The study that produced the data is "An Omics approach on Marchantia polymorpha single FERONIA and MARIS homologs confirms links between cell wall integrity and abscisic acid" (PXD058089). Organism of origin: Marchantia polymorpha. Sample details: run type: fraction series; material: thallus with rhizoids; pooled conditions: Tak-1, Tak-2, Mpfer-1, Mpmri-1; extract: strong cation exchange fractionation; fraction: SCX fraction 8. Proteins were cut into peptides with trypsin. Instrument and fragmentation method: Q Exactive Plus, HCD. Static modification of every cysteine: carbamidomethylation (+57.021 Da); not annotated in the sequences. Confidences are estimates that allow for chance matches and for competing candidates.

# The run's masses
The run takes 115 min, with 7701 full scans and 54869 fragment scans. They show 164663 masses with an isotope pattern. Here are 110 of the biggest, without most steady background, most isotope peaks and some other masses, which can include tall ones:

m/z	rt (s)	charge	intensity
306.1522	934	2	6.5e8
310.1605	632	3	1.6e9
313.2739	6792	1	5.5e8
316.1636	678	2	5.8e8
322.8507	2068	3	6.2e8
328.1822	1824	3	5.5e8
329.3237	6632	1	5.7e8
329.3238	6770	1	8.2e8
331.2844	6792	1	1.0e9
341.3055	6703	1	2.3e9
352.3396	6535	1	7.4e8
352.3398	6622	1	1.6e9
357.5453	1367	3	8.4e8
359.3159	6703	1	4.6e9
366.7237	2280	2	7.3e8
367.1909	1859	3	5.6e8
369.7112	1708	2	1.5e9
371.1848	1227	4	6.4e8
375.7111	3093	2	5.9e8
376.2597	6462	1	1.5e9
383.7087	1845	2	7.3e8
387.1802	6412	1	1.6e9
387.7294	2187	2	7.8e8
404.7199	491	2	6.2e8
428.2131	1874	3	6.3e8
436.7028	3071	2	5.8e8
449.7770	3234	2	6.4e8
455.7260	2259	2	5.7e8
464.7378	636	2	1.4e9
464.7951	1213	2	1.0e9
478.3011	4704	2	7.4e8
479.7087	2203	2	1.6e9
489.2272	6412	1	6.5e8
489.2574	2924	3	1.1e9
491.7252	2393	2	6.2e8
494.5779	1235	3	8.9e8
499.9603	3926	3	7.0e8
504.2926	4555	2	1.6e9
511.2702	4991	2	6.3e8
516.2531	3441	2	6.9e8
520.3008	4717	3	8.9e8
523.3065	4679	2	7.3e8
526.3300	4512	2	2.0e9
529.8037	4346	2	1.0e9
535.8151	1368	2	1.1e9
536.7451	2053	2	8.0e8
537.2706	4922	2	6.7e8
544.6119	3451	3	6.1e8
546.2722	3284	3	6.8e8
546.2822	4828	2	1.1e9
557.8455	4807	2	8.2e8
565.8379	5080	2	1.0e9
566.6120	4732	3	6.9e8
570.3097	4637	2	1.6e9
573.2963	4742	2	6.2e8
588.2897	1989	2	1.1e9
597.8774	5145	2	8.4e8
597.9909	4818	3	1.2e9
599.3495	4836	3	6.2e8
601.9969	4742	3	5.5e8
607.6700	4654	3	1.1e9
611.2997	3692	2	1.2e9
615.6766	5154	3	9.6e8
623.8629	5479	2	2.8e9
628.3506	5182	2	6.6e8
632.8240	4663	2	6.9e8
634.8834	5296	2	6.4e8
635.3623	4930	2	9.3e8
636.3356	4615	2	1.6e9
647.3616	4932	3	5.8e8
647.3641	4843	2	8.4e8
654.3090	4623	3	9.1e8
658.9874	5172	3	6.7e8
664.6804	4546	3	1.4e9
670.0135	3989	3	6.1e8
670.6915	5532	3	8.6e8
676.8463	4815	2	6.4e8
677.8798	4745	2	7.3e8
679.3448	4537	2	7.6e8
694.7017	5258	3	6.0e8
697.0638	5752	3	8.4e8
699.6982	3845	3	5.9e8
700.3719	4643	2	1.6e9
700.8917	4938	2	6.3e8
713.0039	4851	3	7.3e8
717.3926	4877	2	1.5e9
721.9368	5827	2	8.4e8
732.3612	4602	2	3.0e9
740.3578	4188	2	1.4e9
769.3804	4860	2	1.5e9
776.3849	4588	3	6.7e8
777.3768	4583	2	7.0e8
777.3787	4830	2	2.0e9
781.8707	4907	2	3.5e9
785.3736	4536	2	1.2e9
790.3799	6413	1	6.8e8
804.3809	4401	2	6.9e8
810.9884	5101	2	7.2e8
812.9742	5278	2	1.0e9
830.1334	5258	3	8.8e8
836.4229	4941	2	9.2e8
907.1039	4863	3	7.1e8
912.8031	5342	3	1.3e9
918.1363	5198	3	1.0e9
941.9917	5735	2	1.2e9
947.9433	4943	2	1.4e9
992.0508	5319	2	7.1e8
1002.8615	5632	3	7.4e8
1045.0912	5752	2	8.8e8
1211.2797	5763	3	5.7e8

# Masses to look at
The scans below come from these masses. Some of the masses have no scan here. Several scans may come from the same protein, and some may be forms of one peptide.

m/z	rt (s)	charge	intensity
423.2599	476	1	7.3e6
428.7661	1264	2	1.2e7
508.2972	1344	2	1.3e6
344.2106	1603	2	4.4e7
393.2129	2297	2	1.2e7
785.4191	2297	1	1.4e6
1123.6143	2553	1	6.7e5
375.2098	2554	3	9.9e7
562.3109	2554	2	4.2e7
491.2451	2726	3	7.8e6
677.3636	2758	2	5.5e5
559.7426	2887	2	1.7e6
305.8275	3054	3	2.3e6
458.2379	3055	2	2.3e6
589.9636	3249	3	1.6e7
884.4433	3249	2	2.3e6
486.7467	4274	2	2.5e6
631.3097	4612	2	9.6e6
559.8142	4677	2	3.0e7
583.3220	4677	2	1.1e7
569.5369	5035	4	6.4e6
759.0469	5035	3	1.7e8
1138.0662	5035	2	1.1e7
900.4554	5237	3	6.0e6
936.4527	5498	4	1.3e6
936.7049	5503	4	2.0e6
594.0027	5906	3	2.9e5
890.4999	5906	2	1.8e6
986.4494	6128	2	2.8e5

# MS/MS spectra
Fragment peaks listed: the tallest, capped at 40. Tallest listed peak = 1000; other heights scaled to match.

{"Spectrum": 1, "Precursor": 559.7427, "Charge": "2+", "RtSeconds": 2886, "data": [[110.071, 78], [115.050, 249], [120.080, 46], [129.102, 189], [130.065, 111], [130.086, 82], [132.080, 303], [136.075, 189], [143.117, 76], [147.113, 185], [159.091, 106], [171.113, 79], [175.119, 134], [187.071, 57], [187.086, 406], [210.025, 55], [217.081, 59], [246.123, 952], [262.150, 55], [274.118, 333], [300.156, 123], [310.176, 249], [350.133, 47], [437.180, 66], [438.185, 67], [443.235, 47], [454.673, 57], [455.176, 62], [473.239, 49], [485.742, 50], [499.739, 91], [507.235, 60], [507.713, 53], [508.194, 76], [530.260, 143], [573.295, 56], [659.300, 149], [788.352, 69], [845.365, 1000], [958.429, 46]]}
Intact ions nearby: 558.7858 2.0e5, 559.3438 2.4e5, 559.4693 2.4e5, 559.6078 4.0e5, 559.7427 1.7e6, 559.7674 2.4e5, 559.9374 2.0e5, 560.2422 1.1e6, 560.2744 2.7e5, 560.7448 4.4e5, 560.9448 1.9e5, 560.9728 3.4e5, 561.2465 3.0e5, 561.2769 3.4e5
Top candidate: SWGEEGYYK
Match confidence: 0.99
Next best: none found
Source protein: Uncharacterized protein (MARPO_0122s0009, A0A2R6W9Q0)
Assignments: 129.10 = y1-H2O, 130.09 = y1-NH3, 136.08 = immonium Y, 147.11 = y1, 159.09 = immonium W, 187.07 = int. GE, 246.12 = a2, 274.12 = b2, 310.18 = y2, 350.13 = int. EGY, 473.24 = y3, 507.71 = y8-NH3²⁺, 530.26 = y4, 659.30 = y5, 788.35 = y6, 845.37 = y7

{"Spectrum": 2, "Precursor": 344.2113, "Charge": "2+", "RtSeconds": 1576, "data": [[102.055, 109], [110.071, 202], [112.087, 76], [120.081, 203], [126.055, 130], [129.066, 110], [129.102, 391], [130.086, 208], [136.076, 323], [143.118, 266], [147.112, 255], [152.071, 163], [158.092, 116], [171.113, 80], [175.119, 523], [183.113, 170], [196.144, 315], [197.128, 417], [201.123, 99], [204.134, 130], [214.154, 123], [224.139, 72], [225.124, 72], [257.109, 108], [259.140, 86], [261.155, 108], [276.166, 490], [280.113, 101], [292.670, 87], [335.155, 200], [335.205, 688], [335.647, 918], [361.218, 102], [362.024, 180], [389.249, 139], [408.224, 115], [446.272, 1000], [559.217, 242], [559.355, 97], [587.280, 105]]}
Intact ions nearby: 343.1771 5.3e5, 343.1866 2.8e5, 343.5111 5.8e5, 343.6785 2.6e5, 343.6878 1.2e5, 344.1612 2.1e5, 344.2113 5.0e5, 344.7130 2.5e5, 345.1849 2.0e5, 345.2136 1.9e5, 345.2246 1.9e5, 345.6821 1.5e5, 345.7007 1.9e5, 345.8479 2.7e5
Top candidate: unidentified

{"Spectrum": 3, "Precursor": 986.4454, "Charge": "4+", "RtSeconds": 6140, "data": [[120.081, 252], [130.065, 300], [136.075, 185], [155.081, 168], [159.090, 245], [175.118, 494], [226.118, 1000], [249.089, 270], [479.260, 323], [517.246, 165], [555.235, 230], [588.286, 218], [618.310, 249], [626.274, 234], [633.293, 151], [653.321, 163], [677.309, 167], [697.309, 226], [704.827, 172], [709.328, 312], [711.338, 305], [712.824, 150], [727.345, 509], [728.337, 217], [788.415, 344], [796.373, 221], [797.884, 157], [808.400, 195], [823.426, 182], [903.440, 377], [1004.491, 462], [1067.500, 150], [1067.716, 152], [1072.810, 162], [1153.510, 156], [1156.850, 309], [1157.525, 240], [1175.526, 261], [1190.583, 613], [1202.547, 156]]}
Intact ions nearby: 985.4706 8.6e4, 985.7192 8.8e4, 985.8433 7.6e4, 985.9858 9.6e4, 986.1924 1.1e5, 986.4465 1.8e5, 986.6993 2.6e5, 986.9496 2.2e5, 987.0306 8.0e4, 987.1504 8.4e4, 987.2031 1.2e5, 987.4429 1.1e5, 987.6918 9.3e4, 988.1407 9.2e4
Top candidate: unknown

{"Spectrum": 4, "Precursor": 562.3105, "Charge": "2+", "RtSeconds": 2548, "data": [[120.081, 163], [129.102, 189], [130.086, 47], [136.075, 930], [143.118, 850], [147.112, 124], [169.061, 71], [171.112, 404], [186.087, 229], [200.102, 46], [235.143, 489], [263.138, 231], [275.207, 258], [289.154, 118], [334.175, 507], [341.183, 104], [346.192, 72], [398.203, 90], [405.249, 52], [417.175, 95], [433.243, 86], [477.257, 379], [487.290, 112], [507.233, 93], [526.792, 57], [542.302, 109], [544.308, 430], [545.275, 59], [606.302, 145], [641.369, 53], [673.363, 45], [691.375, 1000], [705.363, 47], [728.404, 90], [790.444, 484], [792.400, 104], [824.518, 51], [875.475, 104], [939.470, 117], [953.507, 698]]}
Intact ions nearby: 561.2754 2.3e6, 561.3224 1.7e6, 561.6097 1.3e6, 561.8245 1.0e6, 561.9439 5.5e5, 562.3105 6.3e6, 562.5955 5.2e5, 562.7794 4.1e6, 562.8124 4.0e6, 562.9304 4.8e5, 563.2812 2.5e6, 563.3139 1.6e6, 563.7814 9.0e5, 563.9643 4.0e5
Top candidate: AVYVFGPDKK
Match confidence: 0.99
Next best: none found
Source protein: Peroxiredoxin (AXG93_903s1190, A0A176VZA8)
Assignments: 120.08 = immonium F, 129.10 = y1-H2O, 130.09 = y1-NH3, 136.08 = immonium Y, 143.12 = a2, 147.11 = y1, 171.11 = b2, 235.14 = int. VY-CO, 263.14 = int. VY, 275.21 = y2, 334.18 = b3, 341.18 = int. PDK, 346.19 = y6²⁺, 398.20 = int. GPDK, 405.25 = a4, 417.18 = int. FGPD, 433.24 = b4, 477.26 = y8²⁺, 487.29 = y4, 526.79 = y9²⁺, 544.31 = y5, 673.36 = y6-H2O, 691.38 = y6, 790.44 = y7, 953.51 = y8
Looks chimeric with: GQFSVVANM[+15.9949]R (2+), giving 186.09 = b2, 507.23 = y4, 606.30 = y5, 792.40 = y7, 939.47 = y8

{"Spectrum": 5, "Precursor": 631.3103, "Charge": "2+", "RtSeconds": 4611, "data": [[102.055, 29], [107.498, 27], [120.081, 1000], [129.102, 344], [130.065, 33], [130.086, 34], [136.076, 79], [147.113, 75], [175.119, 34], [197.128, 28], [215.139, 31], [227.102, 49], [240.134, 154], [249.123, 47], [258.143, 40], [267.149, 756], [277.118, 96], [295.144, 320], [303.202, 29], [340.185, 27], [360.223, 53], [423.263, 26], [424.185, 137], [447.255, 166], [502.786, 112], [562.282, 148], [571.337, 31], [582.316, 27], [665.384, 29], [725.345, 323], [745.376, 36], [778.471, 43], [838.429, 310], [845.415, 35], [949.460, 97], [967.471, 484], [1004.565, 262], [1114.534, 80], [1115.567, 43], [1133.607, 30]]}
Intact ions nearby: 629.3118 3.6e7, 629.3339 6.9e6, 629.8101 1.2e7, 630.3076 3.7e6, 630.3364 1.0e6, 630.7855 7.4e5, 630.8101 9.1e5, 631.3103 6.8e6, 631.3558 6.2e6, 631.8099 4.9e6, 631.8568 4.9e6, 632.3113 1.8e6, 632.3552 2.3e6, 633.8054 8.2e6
Top candidate: FFELYDSGGVK
Match confidence: 0.99
Next best: none found
Source protein: peptidylprolyl isomerase (AXG93_4448s1160, A0A176VEE1)
Assignments: 102.06 = immonium E, 120.08 = immonium F, 129.10 = y1-H2O, 130.09 = y1-NH3, 136.08 = immonium Y, 147.11 = y1, 249.12 = int. FE-CO, 267.15 = a2, 277.12 = int. FE, 295.14 = b2, 303.20 = y3, 360.22 = y4, 424.19 = b3, 447.26 = y5, 562.28 = y6, 725.35 = y7, 838.43 = y8, 949.46 = y9-H2O, 967.47 = y9, 1114.53 = y10

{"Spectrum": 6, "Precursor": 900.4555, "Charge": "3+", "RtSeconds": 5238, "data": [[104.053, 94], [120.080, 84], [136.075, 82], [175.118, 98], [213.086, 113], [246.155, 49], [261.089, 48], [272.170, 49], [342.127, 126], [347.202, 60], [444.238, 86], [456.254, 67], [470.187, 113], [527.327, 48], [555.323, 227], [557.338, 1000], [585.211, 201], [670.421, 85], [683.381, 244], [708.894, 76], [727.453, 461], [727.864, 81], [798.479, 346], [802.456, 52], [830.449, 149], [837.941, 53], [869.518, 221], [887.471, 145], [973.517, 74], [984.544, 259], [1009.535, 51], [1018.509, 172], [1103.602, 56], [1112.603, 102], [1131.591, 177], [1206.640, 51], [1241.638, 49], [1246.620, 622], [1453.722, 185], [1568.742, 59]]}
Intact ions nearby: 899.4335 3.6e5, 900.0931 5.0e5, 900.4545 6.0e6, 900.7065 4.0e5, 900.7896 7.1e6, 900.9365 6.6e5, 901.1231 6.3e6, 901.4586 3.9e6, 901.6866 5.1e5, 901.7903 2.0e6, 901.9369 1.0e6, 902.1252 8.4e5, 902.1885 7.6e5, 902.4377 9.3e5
Top candidate: RDLAVQFGMLDPDEQDAAGIPLTAR
Match confidence: 0.99
Next best: none found
Source protein: Peroxiredoxin (AXG93_903s1190, A0A176VZA8)
Assignments: 104.05 = immonium M, 120.08 = immonium F, 175.12 = y1, 213.09 = int. DP, 246.16 = y2, 342.13 = int. PDE, 347.20 = y3, 444.24 = b8²⁺, 456.25 = b4, 470.19 = int. PDEQ, 527.33 = a5, 555.32 = b5, 557.34 = y5, 585.21 = int. PDEQD, 670.42 = y6, 683.38 = b6, 798.48 = y8, 802.46 = a7, 830.45 = b7, 869.52 = y9, 887.47 = b8, 984.54 = y10, 1018.51 = b9, 1103.60 = a10, 1112.60 = y11, 1131.59 = b10, 1241.64 = y12, 1246.62 = b11, 1453.72 = y14, 1568.74 = y15

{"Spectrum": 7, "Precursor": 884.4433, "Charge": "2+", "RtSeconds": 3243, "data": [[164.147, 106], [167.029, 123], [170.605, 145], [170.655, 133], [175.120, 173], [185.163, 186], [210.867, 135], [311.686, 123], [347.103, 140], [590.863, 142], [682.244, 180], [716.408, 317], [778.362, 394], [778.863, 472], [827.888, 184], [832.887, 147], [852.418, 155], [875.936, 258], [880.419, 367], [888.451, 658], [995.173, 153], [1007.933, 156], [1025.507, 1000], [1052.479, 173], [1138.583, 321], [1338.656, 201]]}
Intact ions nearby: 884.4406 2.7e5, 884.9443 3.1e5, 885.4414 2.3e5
Top candidate: LVGCEALHGDITQAQR
Match confidence: 0.99
Next best: none found
Source protein: RNA helicase (AXG93_1615s1420, A0A176VUK2)
Assignments: 175.12 = y1, 185.16 = a2, 347.10 = int. GCE, 716.41 = y6, 778.36 = y14²⁺, 778.86 = y14²⁺ M+1, 827.89 = y15²⁺, 875.94 = prec-NH3²⁺, 880.42 = b8, 888.45 = y8, 1025.51 = y9, 1052.48 = b10, 1138.58 = y10, 1338.66 = y12

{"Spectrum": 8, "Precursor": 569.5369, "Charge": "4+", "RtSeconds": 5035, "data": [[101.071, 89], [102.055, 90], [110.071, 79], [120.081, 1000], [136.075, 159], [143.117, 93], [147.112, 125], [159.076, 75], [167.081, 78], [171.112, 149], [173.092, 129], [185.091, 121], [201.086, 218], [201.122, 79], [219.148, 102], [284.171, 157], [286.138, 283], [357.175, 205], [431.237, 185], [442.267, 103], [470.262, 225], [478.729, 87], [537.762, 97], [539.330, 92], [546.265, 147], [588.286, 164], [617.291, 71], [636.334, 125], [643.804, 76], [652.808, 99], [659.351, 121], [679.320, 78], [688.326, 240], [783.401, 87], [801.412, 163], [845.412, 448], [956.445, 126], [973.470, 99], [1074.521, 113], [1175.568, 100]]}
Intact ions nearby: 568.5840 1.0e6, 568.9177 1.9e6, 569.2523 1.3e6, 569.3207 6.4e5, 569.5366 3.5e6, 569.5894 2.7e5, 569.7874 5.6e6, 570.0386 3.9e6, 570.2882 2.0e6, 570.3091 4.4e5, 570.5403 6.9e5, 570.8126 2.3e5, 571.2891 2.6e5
Top candidate: LGDLAPSFVAETTQGEIDFHK
Match confidence: 0.99
Next best: none found
Source protein: Peroxiredoxin (AXG93_903s1190, A0A176VZA8)
Assignments: 101.07 = immonium Q, 102.06 = immonium E, 110.07 = immonium H, 120.08 = immonium F, 143.12 = a2, 147.11 = y1, 167.08 = int. PS-H2O, 171.11 = b2, 173.09 = int. AE-CO, 185.09 = int. PS, 201.09 = int. AE, 284.17 = y2, 286.14 = b3, 357.18 = int. GDLA, 431.24 = y3, 442.27 = a5, 470.26 = b5, 478.73 = y8-NH3²⁺, 537.76 = y9²⁺, 546.27 = y4, 588.29 = y10²⁺, 636.33 = b7-H2O, 643.80 = y11-H2O²⁺, 652.81 = y11²⁺, 659.35 = y5, 679.32 = y12-H2O²⁺, 688.33 = y12²⁺, 783.40 = b8-H2O, 801.41 = b8, 845.41 = y7, 956.45 = y8-NH3, 973.47 = y8, 1074.52 = y9, 1175.57 = y10

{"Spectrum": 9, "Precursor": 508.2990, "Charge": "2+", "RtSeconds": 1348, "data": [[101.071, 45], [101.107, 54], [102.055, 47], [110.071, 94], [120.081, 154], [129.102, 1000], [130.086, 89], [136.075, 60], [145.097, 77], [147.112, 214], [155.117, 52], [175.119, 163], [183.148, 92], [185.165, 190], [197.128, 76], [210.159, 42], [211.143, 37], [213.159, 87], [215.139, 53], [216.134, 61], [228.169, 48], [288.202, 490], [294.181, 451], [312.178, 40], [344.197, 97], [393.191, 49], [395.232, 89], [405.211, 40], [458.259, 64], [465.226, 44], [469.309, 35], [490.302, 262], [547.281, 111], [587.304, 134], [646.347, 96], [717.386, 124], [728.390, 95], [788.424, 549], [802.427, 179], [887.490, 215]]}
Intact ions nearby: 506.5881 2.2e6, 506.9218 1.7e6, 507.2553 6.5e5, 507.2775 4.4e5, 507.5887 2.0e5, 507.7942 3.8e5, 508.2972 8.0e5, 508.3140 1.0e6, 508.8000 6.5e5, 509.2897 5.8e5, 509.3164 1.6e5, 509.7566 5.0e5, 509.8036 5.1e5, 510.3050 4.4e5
Top candidate: KVAAVSGDIR
Match confidence: 0.99
Next best: none found
Source protein: Origin recognition complex subunit 1 (AXG93_4689s1570, A0A176WKH3)
Assignments: 101.11 = a1, 175.12 = y1, 210.16 = b2-H2O, 211.14 = b2-NH3, 228.17 = b2, 288.20 = y2, 469.31 = b5, 547.28 = y5, 646.35 = y6, 717.39 = y7, 728.39 = b8, 788.42 = y8, 887.49 = y9

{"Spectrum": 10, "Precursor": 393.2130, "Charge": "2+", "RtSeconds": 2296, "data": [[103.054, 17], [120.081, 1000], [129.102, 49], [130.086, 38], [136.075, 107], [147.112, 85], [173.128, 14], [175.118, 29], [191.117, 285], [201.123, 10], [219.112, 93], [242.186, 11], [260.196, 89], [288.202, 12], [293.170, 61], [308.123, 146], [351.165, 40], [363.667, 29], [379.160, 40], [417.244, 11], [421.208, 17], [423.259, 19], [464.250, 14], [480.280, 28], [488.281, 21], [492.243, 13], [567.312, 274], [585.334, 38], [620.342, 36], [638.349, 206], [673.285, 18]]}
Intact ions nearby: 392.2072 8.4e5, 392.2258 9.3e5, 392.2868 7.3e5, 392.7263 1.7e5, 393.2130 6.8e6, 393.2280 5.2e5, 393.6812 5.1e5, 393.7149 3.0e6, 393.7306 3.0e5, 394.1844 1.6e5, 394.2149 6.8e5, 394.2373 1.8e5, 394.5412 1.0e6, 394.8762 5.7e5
Top candidate: FASGYIK
Match confidence: 0.99
Next best: none found
Source protein: Dirigent protein (AXG93_1390s1000, A0A176W7S9)
Assignments: 120.08 = immonium F, 129.10 = y1-H2O, 130.09 = y1-NH3, 136.08 = immonium Y, 147.11 = y1, 191.12 = a2, 219.11 = b2, 242.19 = y2-H2O, 260.20 = y2, 308.12 = int. SGY, 379.16 = int. ASGY, 421.21 = int. SGYI, 423.26 = y3, 480.28 = y4, 567.31 = y5, 620.34 = y6-H2O, 638.35 = y6

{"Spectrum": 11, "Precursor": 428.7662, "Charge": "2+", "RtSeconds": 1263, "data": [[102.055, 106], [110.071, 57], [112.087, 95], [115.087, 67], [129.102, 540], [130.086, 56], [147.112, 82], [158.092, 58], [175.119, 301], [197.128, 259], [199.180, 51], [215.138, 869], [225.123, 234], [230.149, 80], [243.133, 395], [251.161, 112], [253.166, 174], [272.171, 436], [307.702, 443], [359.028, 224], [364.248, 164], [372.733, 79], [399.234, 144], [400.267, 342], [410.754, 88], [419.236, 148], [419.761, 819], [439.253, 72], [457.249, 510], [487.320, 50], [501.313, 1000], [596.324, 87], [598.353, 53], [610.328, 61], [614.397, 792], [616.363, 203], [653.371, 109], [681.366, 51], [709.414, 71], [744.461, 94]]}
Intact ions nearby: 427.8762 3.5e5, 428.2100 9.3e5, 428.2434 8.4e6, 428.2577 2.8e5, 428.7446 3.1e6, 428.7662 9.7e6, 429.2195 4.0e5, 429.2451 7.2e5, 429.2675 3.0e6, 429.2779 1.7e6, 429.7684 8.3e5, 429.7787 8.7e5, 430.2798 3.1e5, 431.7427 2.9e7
Top candidate: ELLTKPR
Match confidence: 0.99
Next best: none found
Source protein: RNA helicase (AXG93_1615s1420, A0A176VUK2)
Assignments: 102.06 = a1, 112.09 = immonium R-NH3, 158.09 = y1-NH3, 175.12 = y1, 215.14 = a2, 225.12 = b2-H2O, 230.15 = int. TK, 243.13 = b2, 251.16 = y4²⁺, 272.17 = y2, 307.70 = y5²⁺, 364.25 = y6²⁺, 400.27 = y3, 419.76 = prec-H2O²⁺, 439.25 = b4-H2O, 501.31 = y4, 614.40 = y5

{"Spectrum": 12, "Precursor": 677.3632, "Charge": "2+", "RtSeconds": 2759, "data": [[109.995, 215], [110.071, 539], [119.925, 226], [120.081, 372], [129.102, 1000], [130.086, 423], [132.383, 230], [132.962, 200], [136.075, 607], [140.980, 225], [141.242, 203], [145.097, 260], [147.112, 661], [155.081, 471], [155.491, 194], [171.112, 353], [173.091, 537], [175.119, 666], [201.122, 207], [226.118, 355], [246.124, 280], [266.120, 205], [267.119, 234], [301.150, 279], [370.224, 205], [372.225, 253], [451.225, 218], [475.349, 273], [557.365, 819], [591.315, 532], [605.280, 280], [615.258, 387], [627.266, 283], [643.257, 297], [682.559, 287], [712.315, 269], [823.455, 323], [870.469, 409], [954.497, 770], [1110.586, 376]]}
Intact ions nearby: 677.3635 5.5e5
Top candidate: ATAGVMEHPLTVK
Match confidence: 0.98
Next best: none found
Source protein: tRNA-dihydrouridine(47) synthase [NAD(P)(+)] (AXG93_3786s1150, A0A176W1Z9)
Assignments: 110.07 = immonium H, 129.10 = y1-H2O, 130.09 = y1-NH3, 145.10 = a2, 147.11 = y1, 155.08 = b2-H2O, 173.09 = b2, 201.12 = int. TV, 226.12 = b3-H2O, 301.15 = b4, 557.37 = y5, 591.32 = y11²⁺, 823.46 = y7, 954.50 = y8, 1110.59 = y10

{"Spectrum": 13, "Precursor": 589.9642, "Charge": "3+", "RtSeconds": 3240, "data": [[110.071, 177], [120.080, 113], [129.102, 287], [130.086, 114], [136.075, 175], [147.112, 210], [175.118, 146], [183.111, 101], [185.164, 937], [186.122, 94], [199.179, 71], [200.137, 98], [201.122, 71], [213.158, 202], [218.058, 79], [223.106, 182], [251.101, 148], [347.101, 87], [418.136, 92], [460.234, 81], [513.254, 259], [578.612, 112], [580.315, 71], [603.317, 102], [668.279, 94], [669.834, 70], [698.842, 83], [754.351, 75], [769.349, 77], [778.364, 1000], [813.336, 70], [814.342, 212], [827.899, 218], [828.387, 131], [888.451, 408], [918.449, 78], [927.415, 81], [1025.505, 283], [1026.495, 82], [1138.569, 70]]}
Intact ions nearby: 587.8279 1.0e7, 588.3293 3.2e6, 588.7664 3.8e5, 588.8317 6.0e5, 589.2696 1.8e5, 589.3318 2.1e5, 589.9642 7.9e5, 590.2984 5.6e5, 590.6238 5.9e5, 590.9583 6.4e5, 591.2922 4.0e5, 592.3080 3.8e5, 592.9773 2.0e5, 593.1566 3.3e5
Same neutral mass as scan 7, at another charge and at about the same time. The peaks in common include scan 7's y1, y8, y9, y14²⁺ and y15²⁺.
Top candidate: LVGCEALHGDITQAQR
Match confidence: 0.90
Next best: none found
Source protein: RNA helicase (AXG93_1615s1420, A0A176VUK2)
Assignments: 110.07 = immonium H, 175.12 = y1, 185.16 = a2, 213.16 = b2, 218.06 = int. GC, 347.10 = int. GCE, 418.14 = int. GCEA, 513.25 = y9²⁺, 603.32 = y5, 669.83 = y12²⁺, 769.35 = y14-H2O²⁺, 778.36 = y14²⁺, 827.90 = y15²⁺, 888.45 = y8, 1025.51 = y9

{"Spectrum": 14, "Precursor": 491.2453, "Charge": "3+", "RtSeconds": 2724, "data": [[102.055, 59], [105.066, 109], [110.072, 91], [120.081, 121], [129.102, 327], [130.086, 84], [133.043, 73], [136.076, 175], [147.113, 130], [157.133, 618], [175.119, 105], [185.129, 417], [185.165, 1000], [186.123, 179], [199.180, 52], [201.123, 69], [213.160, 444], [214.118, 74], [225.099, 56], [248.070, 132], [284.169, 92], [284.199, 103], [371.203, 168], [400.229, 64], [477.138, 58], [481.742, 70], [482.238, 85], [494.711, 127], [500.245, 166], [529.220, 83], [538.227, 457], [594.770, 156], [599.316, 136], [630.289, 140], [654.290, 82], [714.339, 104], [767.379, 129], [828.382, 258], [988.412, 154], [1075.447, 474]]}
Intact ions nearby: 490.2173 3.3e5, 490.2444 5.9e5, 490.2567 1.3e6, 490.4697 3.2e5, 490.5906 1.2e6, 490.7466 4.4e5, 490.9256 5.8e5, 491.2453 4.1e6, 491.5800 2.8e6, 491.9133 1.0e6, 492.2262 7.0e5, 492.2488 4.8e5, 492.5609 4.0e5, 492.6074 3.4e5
Top candidate: VLALSCNDVESHK
Match confidence: 0.99
Next best: none found
Source protein: Peroxiredoxin (AXG93_903s1190, A0A176VZA8)
Assignments: 102.06 = immonium E, 110.07 = immonium H, 129.10 = y1-H2O, 130.09 = y1-NH3, 133.04 = immonium C(cam), 147.11 = y1, 157.13 = int. LA-CO, 185.13 = int. LA, 185.17 = a2, 201.12 = int. LS, 213.16 = b2, 225.10 = int. SH, 248.07 = int. SC, 284.17 = y2, 284.20 = b3, 371.20 = y3, 477.14 = int. SCND, 482.24 = y4-H2O, 494.71 = y8²⁺, 500.25 = y4, 529.22 = y9-H2O²⁺, 538.23 = y9²⁺, 594.77 = y10²⁺, 599.32 = y5, 630.29 = y11²⁺, 714.34 = y6, 828.38 = y7, 988.41 = y8, 1075.45 = y9

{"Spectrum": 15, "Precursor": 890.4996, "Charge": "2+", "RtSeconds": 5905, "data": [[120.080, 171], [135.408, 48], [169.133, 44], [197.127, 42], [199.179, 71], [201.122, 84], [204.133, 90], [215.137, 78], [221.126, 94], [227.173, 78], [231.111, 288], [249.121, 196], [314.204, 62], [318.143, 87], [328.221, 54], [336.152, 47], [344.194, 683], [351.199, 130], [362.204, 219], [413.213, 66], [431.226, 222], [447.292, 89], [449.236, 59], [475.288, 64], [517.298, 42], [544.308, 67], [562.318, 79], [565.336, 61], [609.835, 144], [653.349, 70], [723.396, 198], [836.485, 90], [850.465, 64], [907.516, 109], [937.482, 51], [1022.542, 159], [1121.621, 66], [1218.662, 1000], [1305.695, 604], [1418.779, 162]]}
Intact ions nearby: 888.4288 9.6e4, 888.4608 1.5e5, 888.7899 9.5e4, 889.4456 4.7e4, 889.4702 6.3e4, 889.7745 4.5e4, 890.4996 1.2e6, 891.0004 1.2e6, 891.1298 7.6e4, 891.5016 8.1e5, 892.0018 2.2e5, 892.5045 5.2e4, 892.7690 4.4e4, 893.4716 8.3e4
Top candidate: FTLLSPVDALGTTIFGK
Match confidence: 0.99
Next best: none found
Source protein: Dirigent protein (AXG93_1390s1000, A0A176W7S9)
Assignments: 120.08 = immonium F, 169.13 = int. PV-CO, 197.13 = int. PV, 199.18 = int. LL-CO, 201.12 = int. LS, 204.13 = y2, 215.14 = int. TL, 221.13 = a2, 227.17 = int. LL, 231.11 = b2-H2O, 249.12 = b2, 314.20 = int. LLS, 328.22 = int. TLL, 344.19 = b3-H2O, 351.20 = y3, 362.20 = b3, 447.29 = a4, 475.29 = b4, 544.31 = b5-H2O, 562.32 = b5, 609.84 = y12²⁺, 653.35 = y13²⁺, 723.40 = y7, 836.49 = y8, 907.52 = y9, 1022.54 = y10, 1121.62 = y11, 1218.66 = y12, 1305.70 = y13, 1418.78 = y14

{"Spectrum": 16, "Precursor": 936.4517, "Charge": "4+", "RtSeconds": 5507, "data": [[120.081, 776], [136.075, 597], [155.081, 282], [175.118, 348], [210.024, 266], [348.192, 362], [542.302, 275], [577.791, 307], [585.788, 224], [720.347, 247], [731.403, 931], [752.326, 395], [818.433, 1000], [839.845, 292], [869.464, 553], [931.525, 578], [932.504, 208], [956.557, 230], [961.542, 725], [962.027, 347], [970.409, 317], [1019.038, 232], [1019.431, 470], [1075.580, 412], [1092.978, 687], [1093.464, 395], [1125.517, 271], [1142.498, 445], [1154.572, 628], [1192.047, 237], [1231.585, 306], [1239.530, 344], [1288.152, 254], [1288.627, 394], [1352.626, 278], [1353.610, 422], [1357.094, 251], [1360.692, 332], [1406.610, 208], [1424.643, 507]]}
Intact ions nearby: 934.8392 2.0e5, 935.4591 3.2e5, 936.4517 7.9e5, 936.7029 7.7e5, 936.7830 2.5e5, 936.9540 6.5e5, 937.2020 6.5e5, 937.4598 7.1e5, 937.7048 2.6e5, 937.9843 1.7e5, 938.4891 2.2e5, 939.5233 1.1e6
Top candidate: FDSTYDHKDQSGAPEPYVFVVGSGEVISGLDTAVR
Match confidence: 0.90
Next best: none found
Source protein: peptidylprolyl isomerase (AXG93_4448s1160, A0A176VEE1)
Assignments: 120.08 = immonium F, 136.08 = immonium Y, 175.12 = y1, 731.40 = y7, 818.43 = y8, 839.85 = b15²⁺, 931.53 = y9, 1019.43 = b18²⁺, 1092.98 = b19²⁺, 1142.50 = b20²⁺, 1192.05 = b21²⁺, 1357.09 = b25²⁺, 1360.69 = y14

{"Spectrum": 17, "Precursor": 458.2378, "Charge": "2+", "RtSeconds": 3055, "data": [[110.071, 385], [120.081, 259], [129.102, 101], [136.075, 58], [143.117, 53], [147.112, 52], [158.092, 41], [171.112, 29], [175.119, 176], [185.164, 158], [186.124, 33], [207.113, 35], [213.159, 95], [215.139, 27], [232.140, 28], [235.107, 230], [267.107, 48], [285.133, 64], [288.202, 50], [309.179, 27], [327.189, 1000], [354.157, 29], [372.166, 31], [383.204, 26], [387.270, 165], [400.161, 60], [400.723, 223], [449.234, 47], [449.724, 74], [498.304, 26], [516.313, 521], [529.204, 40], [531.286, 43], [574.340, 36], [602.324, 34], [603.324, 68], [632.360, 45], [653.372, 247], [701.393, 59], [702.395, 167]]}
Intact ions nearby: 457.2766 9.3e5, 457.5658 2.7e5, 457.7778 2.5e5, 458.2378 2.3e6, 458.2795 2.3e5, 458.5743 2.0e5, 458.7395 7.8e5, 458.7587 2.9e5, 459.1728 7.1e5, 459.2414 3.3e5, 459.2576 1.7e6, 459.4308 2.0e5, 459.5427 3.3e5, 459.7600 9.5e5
Top candidate: N[+0.9840]FHEVLR
Match confidence: 0.99
Next best: none found
Source protein: Peroxiredoxin (AXG93_903s1190, A0A176VZA8)
Assignments: 110.07 = immonium H, 120.08 = immonium F, 158.09 = y1-NH3, 175.12 = y1, 185.16 = int. VL-CO, 213.16 = int. VL, 235.11 = a2, 267.11 = int. HE, 285.13 = int. FH, 288.20 = y2, 327.19 = y5²⁺, 372.17 = a3, 387.27 = y3, 400.16 = b3, 400.72 = y6²⁺, 449.23 = prec-H2O²⁺, 449.72 = prec-NH3²⁺, 498.30 = y4-H2O, 516.31 = y4, 529.20 = b4, 653.37 = y5

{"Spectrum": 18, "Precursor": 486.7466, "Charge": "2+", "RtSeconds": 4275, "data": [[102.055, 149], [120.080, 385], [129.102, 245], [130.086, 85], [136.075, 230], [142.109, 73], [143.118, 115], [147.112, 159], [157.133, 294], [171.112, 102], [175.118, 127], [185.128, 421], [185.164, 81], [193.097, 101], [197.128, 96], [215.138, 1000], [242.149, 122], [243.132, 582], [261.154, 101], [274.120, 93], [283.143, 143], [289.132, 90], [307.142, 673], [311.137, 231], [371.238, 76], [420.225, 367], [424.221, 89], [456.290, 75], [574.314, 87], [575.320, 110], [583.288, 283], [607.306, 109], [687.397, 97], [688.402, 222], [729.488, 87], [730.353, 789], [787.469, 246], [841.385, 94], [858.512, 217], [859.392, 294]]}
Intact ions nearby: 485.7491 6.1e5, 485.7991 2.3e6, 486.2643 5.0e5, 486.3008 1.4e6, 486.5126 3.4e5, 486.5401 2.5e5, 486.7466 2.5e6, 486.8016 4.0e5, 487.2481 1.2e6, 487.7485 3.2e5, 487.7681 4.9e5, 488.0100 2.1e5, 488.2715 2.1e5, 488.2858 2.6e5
Top candidate: LEFYLCK
Match confidence: 0.50
Next best: IEFYLCK 0.50
These differ only by I and L, which have the same mass.
Source protein: Dirigent protein (AXG93_1390s1000, A0A176W7S9)
Assignments (first sequence): 102.06 = immonium E, 120.08 = immonium F, 129.10 = y1-H2O, 130.09 = y1-NH3, 136.08 = immonium Y, 147.11 = y1, 215.14 = a2, 243.13 = b2, 274.12 = int. LC, 283.14 = int. FY-CO, 289.13 = y2-H2O, 307.14 = y2, 311.14 = int. FY, 420.23 = y3, 424.22 = int. FYL, 583.29 = y4, 730.35 = y5, 841.39 = y6-H2O, 859.39 = y6

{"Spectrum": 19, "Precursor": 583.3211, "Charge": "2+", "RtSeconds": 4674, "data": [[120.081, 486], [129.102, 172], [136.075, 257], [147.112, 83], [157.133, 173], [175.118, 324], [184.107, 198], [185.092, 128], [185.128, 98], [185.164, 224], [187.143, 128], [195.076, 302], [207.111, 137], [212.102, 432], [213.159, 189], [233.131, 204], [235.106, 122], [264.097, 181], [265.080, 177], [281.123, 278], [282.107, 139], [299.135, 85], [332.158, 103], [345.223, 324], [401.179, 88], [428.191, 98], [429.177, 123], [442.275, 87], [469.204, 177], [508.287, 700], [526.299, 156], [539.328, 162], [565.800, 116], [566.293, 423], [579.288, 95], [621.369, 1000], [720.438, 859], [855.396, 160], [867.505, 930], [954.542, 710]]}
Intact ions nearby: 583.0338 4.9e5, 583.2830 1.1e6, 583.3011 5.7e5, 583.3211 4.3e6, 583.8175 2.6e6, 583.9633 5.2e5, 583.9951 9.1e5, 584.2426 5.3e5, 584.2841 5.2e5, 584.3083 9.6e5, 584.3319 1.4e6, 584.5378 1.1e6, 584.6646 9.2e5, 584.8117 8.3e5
Top candidate: NPSFVLYAVR
Match confidence: 0.99
Next best: none found
Source protein: Dirigent protein (AXG93_1390s1000, A0A176W7S9)
Assignments: 120.08 = immonium F, 136.08 = immonium Y, 175.12 = y1, 184.11 = a2, 185.09 = int. PS, 185.16 = int. VL-CO, 195.08 = b2-NH3, 207.11 = int. SF-CO, 212.10 = b2, 213.16 = int. VL, 235.11 = int. SF, 281.12 = b3-H2O, 282.11 = b3-NH3, 299.14 = b3, 332.16 = int. PSF, 345.22 = y3, 428.19 = b4-H2O, 429.18 = b4-NH3, 508.29 = y4, 526.30 = y9²⁺, 621.37 = y5, 720.44 = y6, 867.51 = y7, 954.54 = y8

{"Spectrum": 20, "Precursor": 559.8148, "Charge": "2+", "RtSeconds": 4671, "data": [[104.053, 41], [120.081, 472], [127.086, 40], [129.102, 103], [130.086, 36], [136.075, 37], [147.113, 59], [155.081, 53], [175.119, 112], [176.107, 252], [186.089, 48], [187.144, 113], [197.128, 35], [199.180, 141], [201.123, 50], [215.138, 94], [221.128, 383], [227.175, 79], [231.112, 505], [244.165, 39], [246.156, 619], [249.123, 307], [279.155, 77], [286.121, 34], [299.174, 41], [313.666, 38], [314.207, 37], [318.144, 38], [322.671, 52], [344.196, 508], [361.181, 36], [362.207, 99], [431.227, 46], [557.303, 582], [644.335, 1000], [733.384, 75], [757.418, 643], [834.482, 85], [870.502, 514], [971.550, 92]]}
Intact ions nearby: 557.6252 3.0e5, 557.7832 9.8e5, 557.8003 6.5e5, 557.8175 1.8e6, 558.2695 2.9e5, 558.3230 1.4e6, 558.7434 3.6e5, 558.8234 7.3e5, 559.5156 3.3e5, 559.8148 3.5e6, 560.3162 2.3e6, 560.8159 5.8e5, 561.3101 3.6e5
Top candidate: FTLLSPVDAR
Match confidence: 0.99
Next best: none found
Source protein: a variant or close relative of Dirigent protein (AXG93_1390s1000, A0A176W7S9)
Assignments: 120.08 = immonium F, 175.12 = y1, 187.14 = int. TL-CO, 197.13 = int. PV, 199.18 = int. LL-CO, 201.12 = int. LS, 215.14 = int. TL, 221.13 = a2, 227.18 = int. LL, 231.11 = b2-H2O, 246.16 = y2, 249.12 = b2, 279.16 = y5²⁺, 313.67 = y6-H2O²⁺, 314.21 = int. LLS, 322.67 = y6²⁺, 344.20 = b3-H2O, 361.18 = y3, 362.21 = b3, 557.30 = y5, 644.34 = y6, 757.42 = y7, 870.50 = y8, 971.55 = y9

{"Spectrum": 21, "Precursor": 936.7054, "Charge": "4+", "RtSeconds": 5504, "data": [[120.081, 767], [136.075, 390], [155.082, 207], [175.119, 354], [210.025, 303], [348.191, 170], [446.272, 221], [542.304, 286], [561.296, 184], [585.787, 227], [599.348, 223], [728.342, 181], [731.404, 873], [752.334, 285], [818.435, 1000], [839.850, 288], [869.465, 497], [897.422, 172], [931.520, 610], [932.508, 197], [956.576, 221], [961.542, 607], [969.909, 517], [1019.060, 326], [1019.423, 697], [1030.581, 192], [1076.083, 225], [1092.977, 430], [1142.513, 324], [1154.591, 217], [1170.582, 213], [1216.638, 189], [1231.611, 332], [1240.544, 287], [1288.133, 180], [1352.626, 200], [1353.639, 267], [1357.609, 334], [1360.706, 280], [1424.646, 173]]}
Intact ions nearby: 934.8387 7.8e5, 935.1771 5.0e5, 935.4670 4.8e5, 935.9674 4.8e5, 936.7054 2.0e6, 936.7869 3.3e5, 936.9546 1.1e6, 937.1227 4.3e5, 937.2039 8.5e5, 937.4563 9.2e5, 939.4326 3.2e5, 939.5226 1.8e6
Top candidate: FDSTYDHKDQSGAPEPYVFVVGSGEVISGLDTAVR isolated at M+1
Match confidence: 0.90
Next best: none found
Source protein: peptidylprolyl isomerase (AXG93_4448s1160, A0A176VEE1)
Assignments: 120.08 = immonium F, 136.08 = immonium Y, 175.12 = y1, 446.27 = y4, 561.30 = y5, 731.40 = y7, 818.44 = y8, 839.85 = b15²⁺, 931.52 = y9, 969.91 = b17²⁺, 1030.58 = y10, 1092.98 = b19²⁺, 1142.51 = b20²⁺, 1360.71 = y14

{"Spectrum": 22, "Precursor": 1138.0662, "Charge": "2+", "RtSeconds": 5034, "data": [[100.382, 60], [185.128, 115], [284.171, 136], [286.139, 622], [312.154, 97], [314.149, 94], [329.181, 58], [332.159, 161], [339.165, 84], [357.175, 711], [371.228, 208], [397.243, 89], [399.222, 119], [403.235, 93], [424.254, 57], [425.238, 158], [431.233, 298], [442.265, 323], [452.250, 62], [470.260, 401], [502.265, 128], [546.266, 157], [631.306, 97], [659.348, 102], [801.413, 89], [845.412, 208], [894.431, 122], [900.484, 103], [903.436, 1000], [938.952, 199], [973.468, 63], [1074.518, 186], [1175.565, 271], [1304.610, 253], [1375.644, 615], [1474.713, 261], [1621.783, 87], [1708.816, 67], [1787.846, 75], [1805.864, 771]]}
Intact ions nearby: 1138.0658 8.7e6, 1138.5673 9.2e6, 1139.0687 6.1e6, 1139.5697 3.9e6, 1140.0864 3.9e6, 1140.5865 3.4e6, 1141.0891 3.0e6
Same neutral mass as scan 8, at another charge and at about the same time. Recurring here: that scan's b8, y2, y4, y5, y7, y8, y9 and y10.
Top candidate: LGDLAPSFVAETTQGEIDFHK
Match confidence: 0.99
Next best: none found
Source protein: Peroxiredoxin (AXG93_903s1190, A0A176VZA8)
Assignments: 185.13 = int. LA, 284.17 = y2, 286.14 = b3, 314.15 = int. PSF-H2O, 332.16 = int. PSF, 357.18 = int. GDLA, 371.23 = a4, 399.22 = b4, 442.27 = a5, 452.25 = b5-H2O, 470.26 = b5, 502.27 = int. PSFVA, 546.27 = y4, 631.31 = int. PSFVAE, 659.35 = y5, 801.41 = b8, 845.41 = y7, 894.43 = y16-H2O²⁺, 900.48 = b9, 903.44 = y16²⁺, 938.95 = y17²⁺, 973.47 = y8, 1074.52 = y9, 1175.57 = y10, 1304.61 = y11, 1375.64 = y12, 1474.71 = y13, 1621.78 = y14, 1708.82 = y15, 1787.85 = y16-H2O, 1805.86 = y16

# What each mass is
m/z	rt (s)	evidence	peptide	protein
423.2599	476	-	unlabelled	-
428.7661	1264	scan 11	ELLTKPR	RNA helicase (A0A176VUK2)
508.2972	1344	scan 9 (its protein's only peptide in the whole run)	KVAAVSGDIR	Origin recognition complex subunit 1 (A0A176WKH3) (rests on one peptide)
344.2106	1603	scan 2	unlabelled	-
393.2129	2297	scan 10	FASGYIK	Dirigent protein (A0A176W7S9)
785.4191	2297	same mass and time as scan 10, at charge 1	FASGYIK	Dirigent protein (A0A176W7S9)
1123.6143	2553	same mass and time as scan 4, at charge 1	AVYVFGPDKK	Peroxiredoxin (A0A176VZA8)
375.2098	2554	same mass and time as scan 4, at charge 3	AVYVFGPDKK	Peroxiredoxin (A0A176VZA8)
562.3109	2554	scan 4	AVYVFGPDKK	Peroxiredoxin (A0A176VZA8)
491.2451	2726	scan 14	VLALSCNDVESHK	Peroxiredoxin (A0A176VZA8)
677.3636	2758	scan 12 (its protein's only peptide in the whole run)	ATAGVMEHPLTVK	tRNA-dihydrouridine(47) synthase [NAD(P)(+)] (A0A176W1Z9) (rests on one peptide)
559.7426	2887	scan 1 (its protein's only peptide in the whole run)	SWGEEGYYK	Uncharacterized protein (A0A2R6W9Q0) (rests on one peptide)
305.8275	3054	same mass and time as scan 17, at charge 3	N[+0.9840]FHEVLR	Peroxiredoxin (A0A176VZA8)
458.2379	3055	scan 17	N[+0.9840]FHEVLR	Peroxiredoxin (A0A176VZA8)
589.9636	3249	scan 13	LVGCEALHGDITQAQR	RNA helicase (A0A176VUK2)
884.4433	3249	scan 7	LVGCEALHGDITQAQR	RNA helicase (A0A176VUK2)
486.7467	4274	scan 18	LEFYLCK (I or L uncertain)	Dirigent protein (A0A176W7S9)
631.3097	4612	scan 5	FFELYDSGGVK	peptidylprolyl isomerase (A0A176VEE1)
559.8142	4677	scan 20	FTLLSPVDAR	a variant or close relative of Dirigent protein (A0A176W7S9)
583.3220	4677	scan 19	NPSFVLYAVR	Dirigent protein (A0A176W7S9)
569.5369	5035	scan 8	LGDLAPSFVAETTQGEIDFHK	Peroxiredoxin (A0A176VZA8)
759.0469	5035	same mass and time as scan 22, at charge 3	LGDLAPSFVAETTQGEIDFHK	Peroxiredoxin (A0A176VZA8)
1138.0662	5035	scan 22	LGDLAPSFVAETTQGEIDFHK	Peroxiredoxin (A0A176VZA8)
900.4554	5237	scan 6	RDLAVQFGMLDPDEQDAAGIPLTAR	Peroxiredoxin (A0A176VZA8)
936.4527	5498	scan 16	FDSTYDHKDQSGAPEPYVFVVGSGEVISGLDTAVR	peptidylprolyl isomerase (A0A176VEE1)
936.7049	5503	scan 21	FDSTYDHKDQSGAPEPYVFVVGSGEVISGLDTAVR isolated at M+1	peptidylprolyl isomerase (A0A176VEE1)
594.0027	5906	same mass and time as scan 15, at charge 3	FTLLSPVDALGTTIFGK	Dirigent protein (A0A176W7S9)
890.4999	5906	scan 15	FTLLSPVDALGTTIFGK	Dirigent protein (A0A176W7S9)
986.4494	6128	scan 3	unlabelled	-

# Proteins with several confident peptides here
- Scans 4, 6, 8, 14, 17 and 22: 5 peptides of Peroxiredoxin (AXG93_903s1190, A0A176VZA8). These scans cover residues 42-62, 103-115, 140-174 and 188-194 of its 258 residues.
- Scans 5, 16 and 21: 2 peptides of peptidylprolyl isomerase (AXG93_4448s1160, A0A176VEE1). These scans cover residues 173-183 and 217-251 of its 322 residues.
- Scans 7, 11 and 13: 2 peptides of RNA helicase (AXG93_1615s1420, A0A176VUK2). These scans cover residues 514-529 and 751-757 of its 966 residues.
- Scans 10, 15, 18, 19 and 20: 5 peptides of Dirigent protein (AXG93_1390s1000, A0A176W7S9) or of its close relatives.